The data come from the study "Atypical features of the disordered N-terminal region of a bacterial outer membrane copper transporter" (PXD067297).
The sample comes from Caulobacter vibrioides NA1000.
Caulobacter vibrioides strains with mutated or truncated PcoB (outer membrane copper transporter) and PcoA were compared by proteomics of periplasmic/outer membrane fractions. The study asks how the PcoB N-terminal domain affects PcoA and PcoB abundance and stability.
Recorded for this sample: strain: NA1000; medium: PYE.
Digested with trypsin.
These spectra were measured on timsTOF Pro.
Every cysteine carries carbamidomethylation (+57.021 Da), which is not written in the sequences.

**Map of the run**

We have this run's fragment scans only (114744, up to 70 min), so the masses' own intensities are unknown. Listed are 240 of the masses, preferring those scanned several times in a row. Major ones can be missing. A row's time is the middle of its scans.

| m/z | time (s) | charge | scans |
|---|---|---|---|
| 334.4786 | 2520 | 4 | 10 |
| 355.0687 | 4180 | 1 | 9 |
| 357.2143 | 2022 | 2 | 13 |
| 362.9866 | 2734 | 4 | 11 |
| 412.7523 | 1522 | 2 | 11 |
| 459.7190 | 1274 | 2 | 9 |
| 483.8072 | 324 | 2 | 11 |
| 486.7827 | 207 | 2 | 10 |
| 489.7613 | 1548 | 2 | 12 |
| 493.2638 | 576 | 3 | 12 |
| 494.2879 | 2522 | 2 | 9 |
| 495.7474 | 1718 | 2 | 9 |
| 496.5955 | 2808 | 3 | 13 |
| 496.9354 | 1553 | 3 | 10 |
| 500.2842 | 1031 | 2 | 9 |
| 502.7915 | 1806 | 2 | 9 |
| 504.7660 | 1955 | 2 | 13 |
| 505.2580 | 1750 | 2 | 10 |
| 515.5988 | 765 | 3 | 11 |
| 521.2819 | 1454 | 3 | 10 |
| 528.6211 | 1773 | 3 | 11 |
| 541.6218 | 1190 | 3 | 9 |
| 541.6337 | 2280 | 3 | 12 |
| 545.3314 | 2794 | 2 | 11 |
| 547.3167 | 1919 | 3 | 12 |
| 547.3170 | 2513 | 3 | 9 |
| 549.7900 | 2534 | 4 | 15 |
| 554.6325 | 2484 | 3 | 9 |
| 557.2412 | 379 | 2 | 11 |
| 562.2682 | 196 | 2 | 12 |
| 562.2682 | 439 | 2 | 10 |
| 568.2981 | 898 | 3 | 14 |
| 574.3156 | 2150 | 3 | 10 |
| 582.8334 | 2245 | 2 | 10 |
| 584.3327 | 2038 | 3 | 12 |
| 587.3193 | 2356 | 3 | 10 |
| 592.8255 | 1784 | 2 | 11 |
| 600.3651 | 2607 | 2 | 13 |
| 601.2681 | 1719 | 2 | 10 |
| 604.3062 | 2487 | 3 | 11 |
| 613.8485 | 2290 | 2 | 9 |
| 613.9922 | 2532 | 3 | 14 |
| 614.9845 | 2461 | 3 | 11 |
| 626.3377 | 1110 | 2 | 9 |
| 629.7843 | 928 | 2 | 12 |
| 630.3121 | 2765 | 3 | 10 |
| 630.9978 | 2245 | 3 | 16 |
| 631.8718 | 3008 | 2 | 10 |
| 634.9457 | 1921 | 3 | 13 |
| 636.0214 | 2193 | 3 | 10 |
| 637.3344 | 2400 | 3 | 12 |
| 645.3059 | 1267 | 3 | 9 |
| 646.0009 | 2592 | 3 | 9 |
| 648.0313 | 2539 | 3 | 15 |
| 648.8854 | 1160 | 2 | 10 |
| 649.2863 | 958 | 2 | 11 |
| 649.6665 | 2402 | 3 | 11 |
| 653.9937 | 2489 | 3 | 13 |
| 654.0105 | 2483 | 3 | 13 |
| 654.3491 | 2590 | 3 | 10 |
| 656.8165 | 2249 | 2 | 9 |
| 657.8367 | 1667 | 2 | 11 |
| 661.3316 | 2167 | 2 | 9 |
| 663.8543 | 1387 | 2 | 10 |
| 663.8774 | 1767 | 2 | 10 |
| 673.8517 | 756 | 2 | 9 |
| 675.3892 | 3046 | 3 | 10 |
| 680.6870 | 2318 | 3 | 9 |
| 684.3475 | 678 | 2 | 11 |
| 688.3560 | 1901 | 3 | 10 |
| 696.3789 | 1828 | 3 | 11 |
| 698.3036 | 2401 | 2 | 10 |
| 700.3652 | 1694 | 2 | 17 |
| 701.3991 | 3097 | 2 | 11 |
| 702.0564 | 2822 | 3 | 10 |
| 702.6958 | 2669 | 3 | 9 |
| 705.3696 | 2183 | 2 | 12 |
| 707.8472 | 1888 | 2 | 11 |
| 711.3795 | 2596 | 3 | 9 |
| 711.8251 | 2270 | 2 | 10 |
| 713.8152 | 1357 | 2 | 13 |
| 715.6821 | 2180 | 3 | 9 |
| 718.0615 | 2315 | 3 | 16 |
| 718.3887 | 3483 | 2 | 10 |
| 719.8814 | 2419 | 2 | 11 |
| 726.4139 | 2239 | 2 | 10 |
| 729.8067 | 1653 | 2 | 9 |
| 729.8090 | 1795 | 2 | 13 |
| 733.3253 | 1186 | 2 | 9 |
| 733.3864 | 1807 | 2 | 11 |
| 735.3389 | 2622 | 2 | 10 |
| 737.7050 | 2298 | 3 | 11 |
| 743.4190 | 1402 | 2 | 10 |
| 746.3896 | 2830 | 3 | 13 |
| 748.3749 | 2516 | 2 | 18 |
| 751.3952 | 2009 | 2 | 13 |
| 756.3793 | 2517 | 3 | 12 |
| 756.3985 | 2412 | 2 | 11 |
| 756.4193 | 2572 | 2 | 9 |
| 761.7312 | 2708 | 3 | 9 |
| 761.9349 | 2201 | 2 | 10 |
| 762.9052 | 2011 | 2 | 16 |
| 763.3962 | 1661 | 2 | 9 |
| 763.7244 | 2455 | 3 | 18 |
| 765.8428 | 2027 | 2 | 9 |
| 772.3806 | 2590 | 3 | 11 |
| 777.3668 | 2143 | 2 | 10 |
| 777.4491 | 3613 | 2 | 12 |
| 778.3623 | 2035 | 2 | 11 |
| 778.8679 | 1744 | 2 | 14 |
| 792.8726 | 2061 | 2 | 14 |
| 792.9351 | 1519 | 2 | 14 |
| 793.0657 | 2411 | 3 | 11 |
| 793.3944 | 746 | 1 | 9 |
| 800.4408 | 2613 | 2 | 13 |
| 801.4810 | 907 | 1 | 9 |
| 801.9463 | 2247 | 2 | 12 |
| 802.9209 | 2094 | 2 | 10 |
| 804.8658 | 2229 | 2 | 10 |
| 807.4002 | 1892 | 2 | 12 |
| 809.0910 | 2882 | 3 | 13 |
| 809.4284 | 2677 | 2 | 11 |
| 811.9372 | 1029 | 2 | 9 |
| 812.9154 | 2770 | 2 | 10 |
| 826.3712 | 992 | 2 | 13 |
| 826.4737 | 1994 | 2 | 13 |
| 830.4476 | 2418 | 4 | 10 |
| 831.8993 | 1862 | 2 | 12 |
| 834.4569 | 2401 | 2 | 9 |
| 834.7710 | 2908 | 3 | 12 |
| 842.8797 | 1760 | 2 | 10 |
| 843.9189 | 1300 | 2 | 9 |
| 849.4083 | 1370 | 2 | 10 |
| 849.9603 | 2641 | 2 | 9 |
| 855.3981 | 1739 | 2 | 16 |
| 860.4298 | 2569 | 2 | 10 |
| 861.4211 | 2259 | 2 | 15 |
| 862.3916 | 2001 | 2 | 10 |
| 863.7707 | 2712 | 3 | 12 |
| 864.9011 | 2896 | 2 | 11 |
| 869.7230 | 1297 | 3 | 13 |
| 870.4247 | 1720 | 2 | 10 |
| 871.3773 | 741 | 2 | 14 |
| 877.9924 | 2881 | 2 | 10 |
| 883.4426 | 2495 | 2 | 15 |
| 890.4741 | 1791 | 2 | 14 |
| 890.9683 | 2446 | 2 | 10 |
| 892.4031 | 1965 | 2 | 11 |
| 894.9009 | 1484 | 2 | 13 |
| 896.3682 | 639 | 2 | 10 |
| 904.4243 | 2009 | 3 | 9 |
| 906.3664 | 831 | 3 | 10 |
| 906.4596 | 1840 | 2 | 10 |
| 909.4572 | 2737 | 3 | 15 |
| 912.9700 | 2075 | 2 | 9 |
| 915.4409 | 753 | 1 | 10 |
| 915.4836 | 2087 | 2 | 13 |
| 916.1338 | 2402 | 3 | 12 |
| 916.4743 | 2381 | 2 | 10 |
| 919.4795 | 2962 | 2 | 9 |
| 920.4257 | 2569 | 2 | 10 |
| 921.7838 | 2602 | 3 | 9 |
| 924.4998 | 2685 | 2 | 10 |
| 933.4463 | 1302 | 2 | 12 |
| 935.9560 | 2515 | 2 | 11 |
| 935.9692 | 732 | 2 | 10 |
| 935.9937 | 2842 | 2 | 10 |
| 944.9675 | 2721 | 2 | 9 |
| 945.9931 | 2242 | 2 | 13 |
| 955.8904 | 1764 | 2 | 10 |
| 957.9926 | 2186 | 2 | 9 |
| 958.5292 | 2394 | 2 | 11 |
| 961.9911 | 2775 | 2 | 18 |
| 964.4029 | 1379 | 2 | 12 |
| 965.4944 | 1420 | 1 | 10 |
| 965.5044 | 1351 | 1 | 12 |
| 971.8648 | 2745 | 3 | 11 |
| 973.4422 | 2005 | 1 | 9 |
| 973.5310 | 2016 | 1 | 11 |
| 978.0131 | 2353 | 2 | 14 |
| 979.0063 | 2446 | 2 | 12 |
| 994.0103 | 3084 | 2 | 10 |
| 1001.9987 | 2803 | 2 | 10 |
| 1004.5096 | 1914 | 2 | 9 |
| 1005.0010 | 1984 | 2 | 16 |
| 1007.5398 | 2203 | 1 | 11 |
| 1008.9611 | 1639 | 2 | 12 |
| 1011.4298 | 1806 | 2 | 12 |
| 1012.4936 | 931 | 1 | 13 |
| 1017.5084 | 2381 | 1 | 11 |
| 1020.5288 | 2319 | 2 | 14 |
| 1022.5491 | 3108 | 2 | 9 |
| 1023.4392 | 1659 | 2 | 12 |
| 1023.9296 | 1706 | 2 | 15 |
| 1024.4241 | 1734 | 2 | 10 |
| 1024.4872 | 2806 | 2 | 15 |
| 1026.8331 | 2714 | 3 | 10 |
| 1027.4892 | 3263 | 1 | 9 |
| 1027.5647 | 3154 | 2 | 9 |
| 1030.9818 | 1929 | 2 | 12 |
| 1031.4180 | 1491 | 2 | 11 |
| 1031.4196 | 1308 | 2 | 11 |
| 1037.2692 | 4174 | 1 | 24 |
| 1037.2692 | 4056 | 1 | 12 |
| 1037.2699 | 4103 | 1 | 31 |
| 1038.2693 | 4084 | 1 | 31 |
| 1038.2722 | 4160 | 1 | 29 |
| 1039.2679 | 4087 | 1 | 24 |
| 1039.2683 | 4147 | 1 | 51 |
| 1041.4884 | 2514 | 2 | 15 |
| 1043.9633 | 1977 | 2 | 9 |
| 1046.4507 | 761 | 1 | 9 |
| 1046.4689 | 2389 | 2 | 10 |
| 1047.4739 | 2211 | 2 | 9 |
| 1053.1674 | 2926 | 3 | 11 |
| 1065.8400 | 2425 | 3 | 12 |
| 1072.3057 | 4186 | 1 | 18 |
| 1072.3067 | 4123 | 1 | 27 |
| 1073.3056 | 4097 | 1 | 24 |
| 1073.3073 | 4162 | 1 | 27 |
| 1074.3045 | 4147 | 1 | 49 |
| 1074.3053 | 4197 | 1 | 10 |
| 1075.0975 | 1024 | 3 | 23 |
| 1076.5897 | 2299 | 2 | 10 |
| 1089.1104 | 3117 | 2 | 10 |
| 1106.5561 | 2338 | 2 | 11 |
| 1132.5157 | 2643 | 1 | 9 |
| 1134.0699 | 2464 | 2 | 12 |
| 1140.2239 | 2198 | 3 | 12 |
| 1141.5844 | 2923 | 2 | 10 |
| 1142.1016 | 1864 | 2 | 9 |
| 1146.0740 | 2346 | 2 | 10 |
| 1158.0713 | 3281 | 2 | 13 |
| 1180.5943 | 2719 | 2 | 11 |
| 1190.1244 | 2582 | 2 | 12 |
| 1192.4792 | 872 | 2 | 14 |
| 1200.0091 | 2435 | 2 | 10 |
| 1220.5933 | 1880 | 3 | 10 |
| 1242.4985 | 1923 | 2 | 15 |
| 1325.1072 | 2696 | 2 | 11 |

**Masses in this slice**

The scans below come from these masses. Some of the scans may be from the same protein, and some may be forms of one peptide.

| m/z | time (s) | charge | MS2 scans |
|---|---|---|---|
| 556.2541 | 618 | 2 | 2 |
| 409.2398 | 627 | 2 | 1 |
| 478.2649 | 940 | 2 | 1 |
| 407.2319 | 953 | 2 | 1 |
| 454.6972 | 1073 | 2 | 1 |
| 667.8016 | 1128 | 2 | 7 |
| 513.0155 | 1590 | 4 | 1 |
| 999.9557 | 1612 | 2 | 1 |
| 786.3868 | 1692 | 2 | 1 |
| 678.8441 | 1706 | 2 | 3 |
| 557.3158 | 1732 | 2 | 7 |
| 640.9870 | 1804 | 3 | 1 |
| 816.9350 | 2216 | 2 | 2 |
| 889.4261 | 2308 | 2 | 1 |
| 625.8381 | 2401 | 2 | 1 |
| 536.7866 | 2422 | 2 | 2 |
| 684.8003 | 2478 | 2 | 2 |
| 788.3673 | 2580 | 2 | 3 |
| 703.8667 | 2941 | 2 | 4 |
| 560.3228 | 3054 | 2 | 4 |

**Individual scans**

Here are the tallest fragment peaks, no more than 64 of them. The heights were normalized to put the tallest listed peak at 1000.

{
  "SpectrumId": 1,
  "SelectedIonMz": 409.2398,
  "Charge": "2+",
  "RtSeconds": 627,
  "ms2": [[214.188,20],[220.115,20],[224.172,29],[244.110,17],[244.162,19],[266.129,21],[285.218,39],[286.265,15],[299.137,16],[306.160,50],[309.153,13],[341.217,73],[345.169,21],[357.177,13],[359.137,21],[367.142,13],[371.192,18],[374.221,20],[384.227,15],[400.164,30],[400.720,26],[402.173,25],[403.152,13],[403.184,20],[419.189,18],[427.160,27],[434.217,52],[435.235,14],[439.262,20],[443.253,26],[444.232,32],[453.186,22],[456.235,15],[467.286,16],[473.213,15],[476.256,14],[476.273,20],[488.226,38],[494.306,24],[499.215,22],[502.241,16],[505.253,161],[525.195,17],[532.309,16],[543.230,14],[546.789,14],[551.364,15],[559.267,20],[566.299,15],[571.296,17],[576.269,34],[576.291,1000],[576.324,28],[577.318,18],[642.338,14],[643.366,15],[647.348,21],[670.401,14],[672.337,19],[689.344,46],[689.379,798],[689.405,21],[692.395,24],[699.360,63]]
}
Top hit: KLAAQMR
How sure: confident
Source protein: N-acyl-L-amino acid amidohydrolase (CCNA_02900, A0A0H3CBR1)
Ion assignments: a2 214.188 | b2-H2O 224.172 | y2 306.160 | int LAAQ 384.227 | precursor-NH3^2+ 400.720 | y3 434.217 | y4-NH3 488.226 | b5-H2O 494.306 | y4 505.253 | y5-NH3 559.267 | y5 576.291 | b6 643.366 | y6 689.379

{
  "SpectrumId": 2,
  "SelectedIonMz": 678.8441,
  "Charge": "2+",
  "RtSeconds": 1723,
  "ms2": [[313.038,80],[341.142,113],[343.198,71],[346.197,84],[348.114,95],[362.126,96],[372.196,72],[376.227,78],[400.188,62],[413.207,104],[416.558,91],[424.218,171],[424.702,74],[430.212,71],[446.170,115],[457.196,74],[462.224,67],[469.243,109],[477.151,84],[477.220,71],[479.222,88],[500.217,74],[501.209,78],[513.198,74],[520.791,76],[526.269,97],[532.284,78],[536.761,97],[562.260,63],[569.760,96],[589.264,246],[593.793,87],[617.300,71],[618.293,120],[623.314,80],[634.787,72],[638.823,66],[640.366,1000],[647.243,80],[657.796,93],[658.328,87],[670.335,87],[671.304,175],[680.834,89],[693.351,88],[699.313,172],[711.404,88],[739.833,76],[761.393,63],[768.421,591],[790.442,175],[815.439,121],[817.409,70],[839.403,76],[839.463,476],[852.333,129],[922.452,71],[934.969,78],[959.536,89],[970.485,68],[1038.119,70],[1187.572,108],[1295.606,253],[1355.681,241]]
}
Top hit: AVTDMAGAPPADLK
How sure: fairly confident
Source protein: N-acyl-L-amino acid amidohydrolase (CCNA_02900, A0A0H3CBR1)
Ion assignments: b5-H2O 500.217 | b6 589.264 | y12^2+ 593.793 | y6 640.366 | precursor-NH3^2+ 670.335 | b8-H2O 699.313 | y7 711.404 | y8 768.421 | y9 839.463

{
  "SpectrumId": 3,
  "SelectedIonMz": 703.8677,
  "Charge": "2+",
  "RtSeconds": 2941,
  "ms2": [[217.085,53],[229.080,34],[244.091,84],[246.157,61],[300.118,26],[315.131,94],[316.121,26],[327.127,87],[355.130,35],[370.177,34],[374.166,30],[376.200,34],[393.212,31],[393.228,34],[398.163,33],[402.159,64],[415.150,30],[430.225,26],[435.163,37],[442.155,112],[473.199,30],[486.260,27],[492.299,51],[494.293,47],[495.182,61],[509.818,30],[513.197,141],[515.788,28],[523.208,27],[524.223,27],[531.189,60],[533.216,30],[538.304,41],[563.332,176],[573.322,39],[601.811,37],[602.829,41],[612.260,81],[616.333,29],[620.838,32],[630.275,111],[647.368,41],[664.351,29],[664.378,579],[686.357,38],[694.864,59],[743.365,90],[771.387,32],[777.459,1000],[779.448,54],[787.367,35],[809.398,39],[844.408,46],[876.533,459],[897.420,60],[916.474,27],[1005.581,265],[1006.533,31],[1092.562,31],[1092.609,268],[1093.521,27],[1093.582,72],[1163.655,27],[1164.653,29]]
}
Top hit: DAGASEVLTAVFAR
How sure: confident
Source protein: Hypoxanthine-guanine phosphoribosyltransferase (CCNA_02297, A0A0H3CA25)
Ion assignments: b3 244.091 | y2 246.157 | b4 315.131 | a5 374.166 | y3-NH3 376.200 | y3 393.228 | b5 402.159 | y4 492.299 | y9-H2O^2+ 494.293 | b6-H2O 513.197 | y5 563.332 | y11-H2O^2+ 573.322 | b7-H2O 612.260 | b7 630.275 | y6 664.378 | precursor-H2O^2+ 694.864 | b8 743.365 | y7 777.459 | b9 844.408 | y8 876.533 | b10-H2O 897.420 | y9 1005.581 | y10 1092.609 | y11 1163.655 | y11 isotope 1164.653

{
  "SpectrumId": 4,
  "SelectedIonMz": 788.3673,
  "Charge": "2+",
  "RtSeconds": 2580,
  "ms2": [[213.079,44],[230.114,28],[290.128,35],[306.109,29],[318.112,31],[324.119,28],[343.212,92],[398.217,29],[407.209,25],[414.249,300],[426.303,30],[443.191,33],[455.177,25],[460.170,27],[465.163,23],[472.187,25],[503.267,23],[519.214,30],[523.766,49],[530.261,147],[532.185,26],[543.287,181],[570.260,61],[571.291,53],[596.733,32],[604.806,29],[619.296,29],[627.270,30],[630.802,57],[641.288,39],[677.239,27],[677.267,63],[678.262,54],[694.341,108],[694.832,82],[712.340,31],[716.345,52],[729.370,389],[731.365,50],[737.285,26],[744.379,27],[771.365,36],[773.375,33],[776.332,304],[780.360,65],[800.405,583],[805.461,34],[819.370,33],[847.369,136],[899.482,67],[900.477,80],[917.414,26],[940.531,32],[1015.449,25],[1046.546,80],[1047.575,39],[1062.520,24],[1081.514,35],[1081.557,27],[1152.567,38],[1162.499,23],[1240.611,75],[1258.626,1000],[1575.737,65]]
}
Top hit: GMEPDFVAWEAPAR
How sure: confident
Source protein: Hypoxanthine-guanine phosphoribosyltransferase (CCNA_02297, A0A0H3CA25)
Ion assignments: b3 318.112 | y3 343.212 | y4 414.249 | y9^2+ 523.766 | int PDFVA 530.261 | y5 543.287 | b6 677.267 | y12^2+ 694.341 | y6-NH3 712.340 | int PDFVAW 716.345 | y6 729.370 | b7 776.332 | y7 800.405 | a8 819.370 | b8 847.369 | y8 899.482 | b9-H2O 1015.449 | y9 1046.546 | b10 1162.499 | y11-H2O 1240.611 | y11 1258.626 | precursor 1575.737

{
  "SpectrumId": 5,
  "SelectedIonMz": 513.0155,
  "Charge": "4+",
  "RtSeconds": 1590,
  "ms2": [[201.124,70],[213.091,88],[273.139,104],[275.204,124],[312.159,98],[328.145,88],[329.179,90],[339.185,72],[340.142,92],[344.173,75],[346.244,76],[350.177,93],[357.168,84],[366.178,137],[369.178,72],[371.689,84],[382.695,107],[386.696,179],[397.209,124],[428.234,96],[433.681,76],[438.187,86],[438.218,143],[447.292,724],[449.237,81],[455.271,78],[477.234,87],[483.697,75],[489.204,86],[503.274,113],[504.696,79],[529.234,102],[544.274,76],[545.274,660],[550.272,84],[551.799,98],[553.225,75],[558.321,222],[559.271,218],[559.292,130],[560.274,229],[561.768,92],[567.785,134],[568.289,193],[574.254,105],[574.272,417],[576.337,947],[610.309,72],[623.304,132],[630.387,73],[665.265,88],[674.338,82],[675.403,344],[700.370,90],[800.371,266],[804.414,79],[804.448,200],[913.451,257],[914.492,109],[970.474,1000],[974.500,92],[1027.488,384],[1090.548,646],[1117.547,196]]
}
Top hit: DIHAHPELGFQEVETAKK
How sure: confident
Source protein: N-acyl-L-amino acid amidohydrolase (CCNA_02900, A0A0H3CBR1)
Ion assignments: a2 201.124 | y2 275.204 | y3 346.244 | b3 366.178 | int PELG 397.209 | y4 447.292 | int PELGF 544.274 | b10-H2O^2+ 550.272 | y5-H2O 558.321 | b10^2+ 559.271 | b5 574.272 | y5 576.337 | b11^2+ 623.304 | y6 675.403 | b7 800.371 | y7 804.448 | b8 913.451 | y8-H2O 914.492 | b9 970.474 | b10 1117.547

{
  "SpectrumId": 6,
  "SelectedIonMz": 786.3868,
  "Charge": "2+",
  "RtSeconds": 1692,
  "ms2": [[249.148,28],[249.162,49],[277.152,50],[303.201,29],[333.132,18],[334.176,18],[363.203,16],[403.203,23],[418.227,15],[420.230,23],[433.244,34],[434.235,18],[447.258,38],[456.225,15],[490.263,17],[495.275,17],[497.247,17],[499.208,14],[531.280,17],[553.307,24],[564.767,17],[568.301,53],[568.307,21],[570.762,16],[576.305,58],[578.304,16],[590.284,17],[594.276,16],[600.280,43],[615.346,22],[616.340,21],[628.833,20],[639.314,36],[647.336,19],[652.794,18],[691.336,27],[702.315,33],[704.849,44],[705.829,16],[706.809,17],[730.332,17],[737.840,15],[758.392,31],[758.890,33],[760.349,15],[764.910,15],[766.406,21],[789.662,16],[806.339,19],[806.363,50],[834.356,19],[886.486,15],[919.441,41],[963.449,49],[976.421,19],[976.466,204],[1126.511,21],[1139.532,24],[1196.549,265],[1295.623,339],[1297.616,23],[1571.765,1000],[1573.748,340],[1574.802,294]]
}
Top hit: YLVGYGLDDEGKSR
How sure: confident
Source protein: Hypoxanthine-guanine phosphoribosyltransferase (CCNA_02297, A0A0H3CA25)
Ion assignments: a2 249.162 | b2 277.152 | int YGL 334.176 | b4 433.244 | y4 447.258 | y5 576.305 | b5-H2O 578.304 | y12-H2O^2+ 639.314 | y6 691.336 | y13^2+ 704.849 | b7 766.406 | y7 806.363 | y8 919.441 | y9 976.466 | y10 1139.532 | y11 1196.549 | y12 1295.623 | precursor 1571.765

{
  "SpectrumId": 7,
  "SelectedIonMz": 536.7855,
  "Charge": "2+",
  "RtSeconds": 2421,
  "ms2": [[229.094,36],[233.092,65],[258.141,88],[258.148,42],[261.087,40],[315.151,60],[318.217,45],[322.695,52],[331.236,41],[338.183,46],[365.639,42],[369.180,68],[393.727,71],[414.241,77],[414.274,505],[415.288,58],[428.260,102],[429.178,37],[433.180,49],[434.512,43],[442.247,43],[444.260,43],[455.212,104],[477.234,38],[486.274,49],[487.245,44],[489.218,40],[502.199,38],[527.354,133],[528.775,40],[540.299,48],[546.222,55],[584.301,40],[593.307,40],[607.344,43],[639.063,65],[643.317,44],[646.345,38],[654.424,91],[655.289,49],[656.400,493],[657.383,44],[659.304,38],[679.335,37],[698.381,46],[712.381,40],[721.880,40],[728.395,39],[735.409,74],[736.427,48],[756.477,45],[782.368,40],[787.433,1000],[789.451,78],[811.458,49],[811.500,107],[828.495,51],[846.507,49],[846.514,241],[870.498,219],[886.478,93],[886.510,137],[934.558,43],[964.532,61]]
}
Top hit: DAVMEIPGLK
How sure: confident
Source protein: FeS assembly SUF system protein (CCNA_01935, A0A0H3C9H0)
Ion assignments: a3 258.148 | y4 414.274 | y5 527.354 | b5 546.222 | y6 656.400 | b6 659.304 | y7 787.433 | y8 886.510

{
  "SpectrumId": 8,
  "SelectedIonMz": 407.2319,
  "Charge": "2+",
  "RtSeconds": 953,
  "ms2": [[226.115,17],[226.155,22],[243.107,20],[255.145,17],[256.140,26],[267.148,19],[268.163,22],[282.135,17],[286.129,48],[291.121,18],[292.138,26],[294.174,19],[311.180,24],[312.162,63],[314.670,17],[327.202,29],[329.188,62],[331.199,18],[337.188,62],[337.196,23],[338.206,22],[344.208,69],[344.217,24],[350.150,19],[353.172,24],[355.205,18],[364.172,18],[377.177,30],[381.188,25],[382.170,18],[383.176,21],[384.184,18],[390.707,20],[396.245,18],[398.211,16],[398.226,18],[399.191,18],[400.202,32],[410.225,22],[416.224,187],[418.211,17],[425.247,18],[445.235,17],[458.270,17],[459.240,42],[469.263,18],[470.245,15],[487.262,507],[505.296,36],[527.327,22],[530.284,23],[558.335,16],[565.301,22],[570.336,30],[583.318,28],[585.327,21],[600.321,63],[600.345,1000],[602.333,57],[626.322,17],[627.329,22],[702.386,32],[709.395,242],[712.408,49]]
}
Top hit: NVLASGPR
How sure: confident
Source protein: N-formimino-L-glutamate deiminase (CCNA_01012, A0A0H3C6Y1)
Ion assignments: y2-NH3 255.145 | y3-H2O 311.180 | y3-NH3 312.162 | b3 327.202 | y3 329.188 | y4-H2O 398.211 | precursor-H2O^2+ 398.226 | y4 416.224 | y5 487.262 | y6-NH3 583.318 | y6 600.345

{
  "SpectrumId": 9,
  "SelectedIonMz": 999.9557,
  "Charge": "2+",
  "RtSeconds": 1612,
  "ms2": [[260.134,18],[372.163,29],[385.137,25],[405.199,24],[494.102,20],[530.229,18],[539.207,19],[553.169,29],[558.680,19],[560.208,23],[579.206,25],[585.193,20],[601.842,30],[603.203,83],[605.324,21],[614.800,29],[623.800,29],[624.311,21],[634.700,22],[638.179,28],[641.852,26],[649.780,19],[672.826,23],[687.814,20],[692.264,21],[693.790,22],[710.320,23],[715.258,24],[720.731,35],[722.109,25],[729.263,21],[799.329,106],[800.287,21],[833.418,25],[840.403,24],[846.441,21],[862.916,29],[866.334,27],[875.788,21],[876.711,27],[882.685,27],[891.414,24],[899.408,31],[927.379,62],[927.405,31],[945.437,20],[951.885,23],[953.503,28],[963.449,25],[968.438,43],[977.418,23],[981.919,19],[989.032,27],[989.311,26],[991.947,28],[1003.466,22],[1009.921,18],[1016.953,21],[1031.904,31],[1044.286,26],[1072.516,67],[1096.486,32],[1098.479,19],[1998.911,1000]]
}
Top hit: M[Oxidation]AGPDDPVGAPAPSDVTETR
How sure: tentative
Source protein: Uncharacterized protein (CCNA_00877, A0A0H3C4U2), if the peptide is right
Ion assignments: y3 405.199 | b6-CH4SO 539.207 | b6-H2O 585.193 | b6 603.203 | y5 605.324 | b8 799.329 | b10 927.379 | y10 1072.516

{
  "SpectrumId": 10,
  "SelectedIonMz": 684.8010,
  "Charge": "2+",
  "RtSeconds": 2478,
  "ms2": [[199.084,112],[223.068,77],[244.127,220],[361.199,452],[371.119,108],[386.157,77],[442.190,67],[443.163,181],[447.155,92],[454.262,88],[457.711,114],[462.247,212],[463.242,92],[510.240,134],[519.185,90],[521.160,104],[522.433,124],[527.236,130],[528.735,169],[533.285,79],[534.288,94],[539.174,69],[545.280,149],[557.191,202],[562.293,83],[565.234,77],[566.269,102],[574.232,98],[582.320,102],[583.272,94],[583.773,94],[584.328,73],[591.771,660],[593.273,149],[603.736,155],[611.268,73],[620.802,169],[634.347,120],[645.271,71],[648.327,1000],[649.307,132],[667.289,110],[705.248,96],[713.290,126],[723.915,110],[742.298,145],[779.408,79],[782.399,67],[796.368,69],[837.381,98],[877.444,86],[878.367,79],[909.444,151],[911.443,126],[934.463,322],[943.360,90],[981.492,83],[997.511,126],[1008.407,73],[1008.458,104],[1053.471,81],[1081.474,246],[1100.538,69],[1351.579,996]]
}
Top hit: GETGDNFWTWR
How sure: confident
Source protein: N-formimino-L-glutamate deiminase (CCNA_01012, A0A0H3C6Y1)
Ion assignments: y2 361.199 | y3 462.247 | y9^2+ 591.771 | y4 648.327 | y6 909.444 | b9 1008.407

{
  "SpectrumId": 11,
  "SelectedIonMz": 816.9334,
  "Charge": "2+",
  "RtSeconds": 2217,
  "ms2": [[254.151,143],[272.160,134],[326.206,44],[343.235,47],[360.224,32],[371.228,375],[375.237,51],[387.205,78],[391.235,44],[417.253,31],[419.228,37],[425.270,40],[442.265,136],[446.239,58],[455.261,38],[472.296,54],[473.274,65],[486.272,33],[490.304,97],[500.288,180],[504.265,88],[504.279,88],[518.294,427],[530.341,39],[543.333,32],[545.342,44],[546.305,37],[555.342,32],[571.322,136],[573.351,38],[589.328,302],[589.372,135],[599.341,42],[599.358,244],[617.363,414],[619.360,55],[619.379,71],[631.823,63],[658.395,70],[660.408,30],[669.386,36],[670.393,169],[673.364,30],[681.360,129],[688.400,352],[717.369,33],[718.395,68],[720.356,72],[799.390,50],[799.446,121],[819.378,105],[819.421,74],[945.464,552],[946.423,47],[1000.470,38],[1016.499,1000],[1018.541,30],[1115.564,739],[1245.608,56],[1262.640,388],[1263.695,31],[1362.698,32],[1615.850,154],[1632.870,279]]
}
Top hit: GTLVFVAQPSEETVR
How sure: confident
Source protein: N-acyl-L-amino acid amidohydrolase (CCNA_02900, A0A0H3CBR1)
Ion assignments: b3-H2O 254.151 | b3 272.160 | a4 343.235 | b4 371.228 | y3 375.237 | int VFVA 417.253 | int FVAQ 446.239 | y4-H2O 486.272 | a5 490.304 | b5-H2O 500.288 | y4 504.279 | b5 518.294 | a6 589.372 | b6-H2O 599.358 | b6 617.363 | y11^2+ 631.823 | a7 660.408 | b7-H2O 670.393 | y12^2+ 681.360 | b7 688.400 | y6 720.356 | y7-H2O 799.390 | b8-NH3 799.446 | y8 945.464 | y9 1016.499 | y10 1115.564 | y11-NH3 1245.608 | y11 1262.640

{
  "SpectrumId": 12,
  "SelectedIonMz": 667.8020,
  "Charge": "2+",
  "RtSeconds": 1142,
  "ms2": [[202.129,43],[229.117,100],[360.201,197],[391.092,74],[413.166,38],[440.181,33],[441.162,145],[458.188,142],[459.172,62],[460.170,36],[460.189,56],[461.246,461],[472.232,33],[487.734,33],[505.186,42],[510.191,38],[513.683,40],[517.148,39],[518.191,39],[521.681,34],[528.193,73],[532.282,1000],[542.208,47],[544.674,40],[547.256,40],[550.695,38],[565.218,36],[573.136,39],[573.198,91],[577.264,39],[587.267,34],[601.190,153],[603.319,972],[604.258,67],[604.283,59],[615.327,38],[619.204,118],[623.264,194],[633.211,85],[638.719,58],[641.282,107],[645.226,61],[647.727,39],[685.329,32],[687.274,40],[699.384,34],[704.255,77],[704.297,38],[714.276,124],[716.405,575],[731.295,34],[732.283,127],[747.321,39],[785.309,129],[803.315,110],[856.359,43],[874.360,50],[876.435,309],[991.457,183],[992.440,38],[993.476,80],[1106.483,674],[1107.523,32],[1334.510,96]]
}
Top hit: EVDDCLAATGQR
How sure: confident
Source protein: N-formimino-L-glutamate deiminase (CCNA_01012, A0A0H3C6Y1)
Ion assignments: b2 229.117 | y3 360.201 | int DDC 391.092 | b4-H2O 441.162 | b4 459.172 | y4 461.246 | y5 532.282 | b5-H2O 601.190 | y6 603.319 | b5 619.204 | y7-NH3 699.384 | b6-H2O 714.276 | y7 716.405 | b6 732.283 | b7-H2O 785.309 | b7 803.315 | b8-H2O 856.359 | b8 874.360 | y8 876.435 | y9 991.457 | y10 1106.483

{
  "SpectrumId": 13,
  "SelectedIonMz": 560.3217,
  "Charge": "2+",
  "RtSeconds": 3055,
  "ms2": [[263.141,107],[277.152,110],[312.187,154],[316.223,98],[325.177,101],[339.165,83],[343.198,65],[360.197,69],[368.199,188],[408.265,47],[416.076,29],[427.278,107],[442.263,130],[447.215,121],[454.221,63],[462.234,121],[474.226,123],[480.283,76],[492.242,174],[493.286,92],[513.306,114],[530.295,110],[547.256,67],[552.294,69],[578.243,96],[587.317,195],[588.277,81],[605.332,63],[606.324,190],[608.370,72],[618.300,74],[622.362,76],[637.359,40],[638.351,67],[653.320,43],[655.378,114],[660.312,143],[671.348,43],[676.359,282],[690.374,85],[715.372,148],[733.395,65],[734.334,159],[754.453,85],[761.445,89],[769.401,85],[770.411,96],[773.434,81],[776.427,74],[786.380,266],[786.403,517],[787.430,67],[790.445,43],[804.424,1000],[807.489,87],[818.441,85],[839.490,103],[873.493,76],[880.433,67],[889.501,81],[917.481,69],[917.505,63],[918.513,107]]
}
Top hit: YVQTLQALLA
How sure: confident
Source protein: N-formimino-L-glutamate deiminase (CCNA_01012, A0A0H3C6Y1)
Ion assignments: b2 263.141 | y3 316.223 | int QTL 343.198 | int VQTL 442.263 | b4-H2O 474.226 | b4 492.242 | b5-H2O 587.317 | b5 605.332 | b6-H2O 715.372 | b6 733.395 | a7 776.427 | b7-H2O 786.403 | b7 804.424 | y8-H2O 839.490 | b8 917.505

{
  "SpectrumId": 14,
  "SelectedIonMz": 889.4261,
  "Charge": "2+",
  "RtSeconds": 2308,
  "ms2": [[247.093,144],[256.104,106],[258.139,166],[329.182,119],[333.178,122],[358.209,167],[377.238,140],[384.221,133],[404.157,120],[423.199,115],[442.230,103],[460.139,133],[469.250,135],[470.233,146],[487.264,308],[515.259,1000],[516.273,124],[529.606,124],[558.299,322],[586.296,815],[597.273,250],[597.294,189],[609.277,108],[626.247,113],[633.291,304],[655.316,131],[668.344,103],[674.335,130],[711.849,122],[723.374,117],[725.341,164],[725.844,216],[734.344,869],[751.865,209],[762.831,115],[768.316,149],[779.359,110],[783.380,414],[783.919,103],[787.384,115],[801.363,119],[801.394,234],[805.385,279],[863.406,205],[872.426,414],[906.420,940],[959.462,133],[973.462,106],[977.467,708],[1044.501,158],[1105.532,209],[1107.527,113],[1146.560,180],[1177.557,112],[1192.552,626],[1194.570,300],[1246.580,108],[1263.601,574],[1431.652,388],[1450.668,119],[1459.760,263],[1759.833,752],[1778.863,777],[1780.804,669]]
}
Top hit: SGLAWASQATATWNGEK
How sure: confident
Source protein: N-acyl-L-amino acid amidohydrolase (CCNA_02900, A0A0H3CBR1)
Ion assignments: b4 329.182 | y3 333.178 | a5 487.264 | b5 515.259 | a6 558.299 | b6 586.296 | y5 633.291 | b7-H2O 655.316 | y13^2+ 725.341 | y13^2+ isotope 725.844 | y6 734.344 | y14-H2O^2+ 751.865 | b8-H2O 783.380 | y7-H2O 787.384 | b8 801.394 | y7 805.385 | b9 872.426 | y8 906.420 | y9-H2O 959.462 | b10 973.462 | y9 977.467 | b11 1044.501 | y10 1105.532 | y11 1192.552 | y12-NH3 1246.580 | y12 1263.601 | y13-H2O 1431.652

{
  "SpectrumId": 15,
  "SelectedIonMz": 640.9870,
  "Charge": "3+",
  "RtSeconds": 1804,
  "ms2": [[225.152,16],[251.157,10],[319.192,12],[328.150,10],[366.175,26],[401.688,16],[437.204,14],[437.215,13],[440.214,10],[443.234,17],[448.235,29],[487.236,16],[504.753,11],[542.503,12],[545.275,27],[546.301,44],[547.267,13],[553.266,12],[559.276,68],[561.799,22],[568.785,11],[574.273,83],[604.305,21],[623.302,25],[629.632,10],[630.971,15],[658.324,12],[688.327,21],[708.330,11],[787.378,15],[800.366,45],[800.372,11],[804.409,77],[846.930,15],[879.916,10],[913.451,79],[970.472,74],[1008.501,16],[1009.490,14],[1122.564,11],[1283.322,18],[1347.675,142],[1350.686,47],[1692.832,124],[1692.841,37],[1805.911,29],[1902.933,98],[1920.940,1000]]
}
Compared with scan 5, the neutral mass is about 128.09 Da lighter. Recurring here: that scan's b3, b5, b7, b8, b9, b10^2+ and b11^2+. Moved by the same mass: scan 5's y4 to 319.192 (y3 here), y5 to 448.235 (y4 here).
Top hit: DIHAHPELGFQEVETAK
How sure: confident
Source protein: N-acyl-L-amino acid amidohydrolase (CCNA_02900, A0A0H3CBR1)
Ion assignments: y3 319.192 | b3 366.175 | b4 437.215 | y4 448.235 | y9^2+ 504.753 | b10^2+ 559.276 | b5 574.273 | b11^2+ 623.302 | y7-NH3 787.378 | b7 800.366 | y7 804.409 | y15^2+ 846.930 | b8 913.451 | b9 970.472 | y9 1008.501 | y12 1347.675 | y15 1692.832 | y16 1805.911 | precursor 1920.940

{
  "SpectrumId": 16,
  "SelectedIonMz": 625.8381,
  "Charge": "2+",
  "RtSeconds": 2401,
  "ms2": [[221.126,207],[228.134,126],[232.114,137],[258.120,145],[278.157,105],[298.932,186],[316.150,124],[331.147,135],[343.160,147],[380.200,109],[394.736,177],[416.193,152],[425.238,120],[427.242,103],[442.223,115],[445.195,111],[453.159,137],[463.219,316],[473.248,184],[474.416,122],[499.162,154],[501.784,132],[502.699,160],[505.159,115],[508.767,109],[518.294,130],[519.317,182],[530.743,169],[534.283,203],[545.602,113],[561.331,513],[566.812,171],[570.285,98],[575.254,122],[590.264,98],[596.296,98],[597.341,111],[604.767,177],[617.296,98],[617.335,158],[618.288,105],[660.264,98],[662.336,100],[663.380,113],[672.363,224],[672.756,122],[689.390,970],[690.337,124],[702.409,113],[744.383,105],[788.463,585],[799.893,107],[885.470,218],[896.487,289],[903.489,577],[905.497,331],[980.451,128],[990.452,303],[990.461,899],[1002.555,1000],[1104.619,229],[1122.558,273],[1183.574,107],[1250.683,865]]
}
Top hit: FTVDVQSVISR
How sure: confident
Source protein: N-acyl-L-amino acid amidohydrolase (CCNA_02900, A0A0H3CBR1)
Ion assignments: a2 221.126 | int TVD 316.150 | int DVQ 343.160 | y7^2+ 394.736 | b4 463.219 | y9^2+ 501.784 | y5 561.331 | precursor-NH3^2+ 617.335 | y6-NH3 672.363 | y6 689.390 | b6 690.337 | y7 788.463 | y8-H2O 885.470 | y8 903.489 | y9 1002.555

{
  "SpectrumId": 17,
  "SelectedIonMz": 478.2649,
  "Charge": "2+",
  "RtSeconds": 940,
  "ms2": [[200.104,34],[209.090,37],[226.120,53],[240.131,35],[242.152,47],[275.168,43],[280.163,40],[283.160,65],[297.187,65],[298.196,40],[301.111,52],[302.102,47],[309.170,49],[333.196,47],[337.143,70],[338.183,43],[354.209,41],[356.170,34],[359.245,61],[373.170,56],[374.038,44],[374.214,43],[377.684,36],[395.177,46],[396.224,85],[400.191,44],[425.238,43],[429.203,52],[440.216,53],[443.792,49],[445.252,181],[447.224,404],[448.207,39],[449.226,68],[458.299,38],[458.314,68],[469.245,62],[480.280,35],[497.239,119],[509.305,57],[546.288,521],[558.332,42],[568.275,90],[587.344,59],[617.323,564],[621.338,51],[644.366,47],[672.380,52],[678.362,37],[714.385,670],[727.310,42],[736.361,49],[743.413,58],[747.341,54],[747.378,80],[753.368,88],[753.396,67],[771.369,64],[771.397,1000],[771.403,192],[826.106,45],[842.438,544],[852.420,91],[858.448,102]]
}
Top hit: LAGPAVGDQK
How sure: confident
Source protein: Uncharacterized protein (CCNA_00877, A0A0H3C4U2)
Ion assignments: int AGP 226.120 | b3 242.152 | y2 275.168 | y6^2+ 309.170 | y3-NH3 373.170 | y8-NH3^2+ 377.684 | y4-H2O 429.203 | int PAVGD 440.216 | y4 447.224 | b6 509.305 | y5 546.288 | int PAVGDQ 568.275 | y6 617.323 | y7 714.385 | y8-H2O 753.396 | y8 771.397 | y9 842.438

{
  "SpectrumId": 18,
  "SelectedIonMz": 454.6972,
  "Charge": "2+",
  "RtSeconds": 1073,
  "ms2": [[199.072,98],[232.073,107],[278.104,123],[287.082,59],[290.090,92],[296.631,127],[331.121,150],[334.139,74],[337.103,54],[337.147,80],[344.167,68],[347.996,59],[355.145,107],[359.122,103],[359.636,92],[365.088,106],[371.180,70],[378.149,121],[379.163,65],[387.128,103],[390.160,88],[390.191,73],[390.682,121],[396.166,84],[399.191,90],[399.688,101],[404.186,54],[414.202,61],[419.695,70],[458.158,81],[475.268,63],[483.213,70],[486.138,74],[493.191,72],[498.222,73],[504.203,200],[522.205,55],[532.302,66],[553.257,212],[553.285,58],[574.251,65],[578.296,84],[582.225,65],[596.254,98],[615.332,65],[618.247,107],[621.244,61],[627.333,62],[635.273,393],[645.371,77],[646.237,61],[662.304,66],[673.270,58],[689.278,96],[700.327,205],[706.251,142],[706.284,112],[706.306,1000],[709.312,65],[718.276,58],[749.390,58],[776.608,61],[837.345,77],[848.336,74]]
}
Top hit: AMANCWR
How sure: fairly confident
Source protein: Uncharacterized protein (CCNA_00877, A0A0H3C4U2)
Ion assignments: y2-NH3 344.167 | y3-NH3 504.203 | y4-NH3 618.247 | y4 635.273 | y5-NH3 689.278 | y5 706.306 | y6 837.345

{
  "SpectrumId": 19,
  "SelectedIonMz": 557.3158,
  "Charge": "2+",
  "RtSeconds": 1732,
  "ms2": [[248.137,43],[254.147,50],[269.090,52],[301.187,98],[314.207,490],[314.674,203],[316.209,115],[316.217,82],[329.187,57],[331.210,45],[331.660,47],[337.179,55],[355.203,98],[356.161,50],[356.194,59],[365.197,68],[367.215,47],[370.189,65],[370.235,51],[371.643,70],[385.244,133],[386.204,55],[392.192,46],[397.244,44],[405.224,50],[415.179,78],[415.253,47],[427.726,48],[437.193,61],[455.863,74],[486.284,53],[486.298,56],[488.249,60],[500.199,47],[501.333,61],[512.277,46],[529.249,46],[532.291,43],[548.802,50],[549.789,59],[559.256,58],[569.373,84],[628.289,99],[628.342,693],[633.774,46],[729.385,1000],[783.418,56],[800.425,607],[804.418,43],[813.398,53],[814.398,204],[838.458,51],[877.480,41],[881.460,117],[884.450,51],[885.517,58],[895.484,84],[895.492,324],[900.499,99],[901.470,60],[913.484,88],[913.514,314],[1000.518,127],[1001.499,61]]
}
Top hit: SLLATPEQVR
How sure: fairly confident
Source protein: Uncharacterized protein (CCNA_00877, A0A0H3C4U2)
Ion assignments: b3 314.207 | y5^2+ 314.674 | y6-H2O^2+ 356.194 | y6^2+ 365.197 | b4 385.244 | precursor-NH3^2+ 548.802 | y5 628.342 | y6 729.385 | y7 800.425 | y8-H2O 895.492 | y8 913.514

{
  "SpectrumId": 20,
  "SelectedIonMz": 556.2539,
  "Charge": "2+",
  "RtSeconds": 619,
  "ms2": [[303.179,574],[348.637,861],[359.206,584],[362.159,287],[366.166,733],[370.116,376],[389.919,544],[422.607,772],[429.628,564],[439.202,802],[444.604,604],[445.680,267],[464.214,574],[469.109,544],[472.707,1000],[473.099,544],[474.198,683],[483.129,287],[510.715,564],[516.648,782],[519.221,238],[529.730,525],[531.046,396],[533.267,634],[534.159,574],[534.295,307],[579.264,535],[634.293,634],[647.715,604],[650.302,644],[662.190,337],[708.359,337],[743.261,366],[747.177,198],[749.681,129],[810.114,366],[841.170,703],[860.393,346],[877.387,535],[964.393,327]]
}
Top hit: FSQTDSSPSR
How sure: fairly confident
Source protein: histidine kinase (CCNA_02715, A0A0H3CBC1)
Ion assignments: y3 359.206 | y7-H2O^2+ 366.166 | y8^2+ 439.202 | b4 464.214 | y9-NH3^2+ 474.198 | y5 533.267 | y8 877.387

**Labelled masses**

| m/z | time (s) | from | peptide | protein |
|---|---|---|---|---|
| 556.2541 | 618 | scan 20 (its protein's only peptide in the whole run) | FSQTDSSPSR | histidine kinase (A0A0H3CBC1) (rests on one peptide) |
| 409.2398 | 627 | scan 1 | KLAAQMR | N-acyl-L-amino acid amidohydrolase (A0A0H3CBR1) |
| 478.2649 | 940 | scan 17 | LAGPAVGDQK | Uncharacterized protein (A0A0H3C4U2) |
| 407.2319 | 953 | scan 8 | NVLASGPR | N-formimino-L-glutamate deiminase (A0A0H3C6Y1) |
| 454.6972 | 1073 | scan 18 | AMANCWR | Uncharacterized protein (A0A0H3C4U2) |
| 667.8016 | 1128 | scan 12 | EVDDCLAATGQR | N-formimino-L-glutamate deiminase (A0A0H3C6Y1) |
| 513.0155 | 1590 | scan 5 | DIHAHPELGFQEVETAKK | N-acyl-L-amino acid amidohydrolase (A0A0H3CBR1) |
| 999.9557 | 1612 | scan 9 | M[Oxidation]AGPDDPVGAPAPSDVTETR (uncertain) | Uncharacterized protein (A0A0H3C4U2), if the peptide is right |
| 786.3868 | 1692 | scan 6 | YLVGYGLDDEGKSR | Hypoxanthine-guanine phosphoribosyltransferase (A0A0H3CA25) |
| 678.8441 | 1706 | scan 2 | AVTDMAGAPPADLK | N-acyl-L-amino acid amidohydrolase (A0A0H3CBR1) |
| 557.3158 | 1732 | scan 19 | SLLATPEQVR | Uncharacterized protein (A0A0H3C4U2) |
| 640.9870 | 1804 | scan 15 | DIHAHPELGFQEVETAK | N-acyl-L-amino acid amidohydrolase (A0A0H3CBR1) |
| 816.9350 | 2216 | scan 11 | GTLVFVAQPSEETVR | N-acyl-L-amino acid amidohydrolase (A0A0H3CBR1) |
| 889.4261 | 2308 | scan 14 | SGLAWASQATATWNGEK | N-acyl-L-amino acid amidohydrolase (A0A0H3CBR1) |
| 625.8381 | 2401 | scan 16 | FTVDVQSVISR | N-acyl-L-amino acid amidohydrolase (A0A0H3CBR1) |
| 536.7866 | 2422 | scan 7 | DAVMEIPGLK | FeS assembly SUF system protein (A0A0H3C9H0) |
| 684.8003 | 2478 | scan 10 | GETGDNFWTWR | N-formimino-L-glutamate deiminase (A0A0H3C6Y1) |
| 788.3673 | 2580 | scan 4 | GMEPDFVAWEAPAR | Hypoxanthine-guanine phosphoribosyltransferase (A0A0H3CA25) |
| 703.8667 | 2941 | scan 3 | DAGASEVLTAVFAR | Hypoxanthine-guanine phosphoribosyltransferase (A0A0H3CA25) |
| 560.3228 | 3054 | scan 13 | YVQTLQALLA | N-formimino-L-glutamate deiminase (A0A0H3C6Y1) |

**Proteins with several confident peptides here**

- Scans 1, 2, 5, 11, 14, 15 and 16: 7 peptides of N-acyl-L-amino acid amidohydrolase (CCNA_02900, A0A0H3CBR1). These scans cover residues 49-72, 114-130, 162-176, 251-261 and 316-329 of its 437 residues.
- Scans 3, 4 and 6: 3 peptides of Hypoxanthine-guanine phosphoribosyltransferase (CCNA_02297, A0A0H3CA25). These scans cover residues 136-149 and 157-184 of its 193 residues.
- Scans 8, 10, 12 and 13: 4 peptides of N-formimino-L-glutamate deiminase (CCNA_01012, A0A0H3C6Y1). These scans cover residues 80-90, 247-258, 354-361 and 450-459 of its 459 residues.
- Scans 17, 18 and 19: 3 peptides of Uncharacterized protein (CCNA_00877, A0A0H3C4U2). These scans cover residues 135-144, 170-176 and 189-198 of its 202 residues. Scan 9 may belong here too.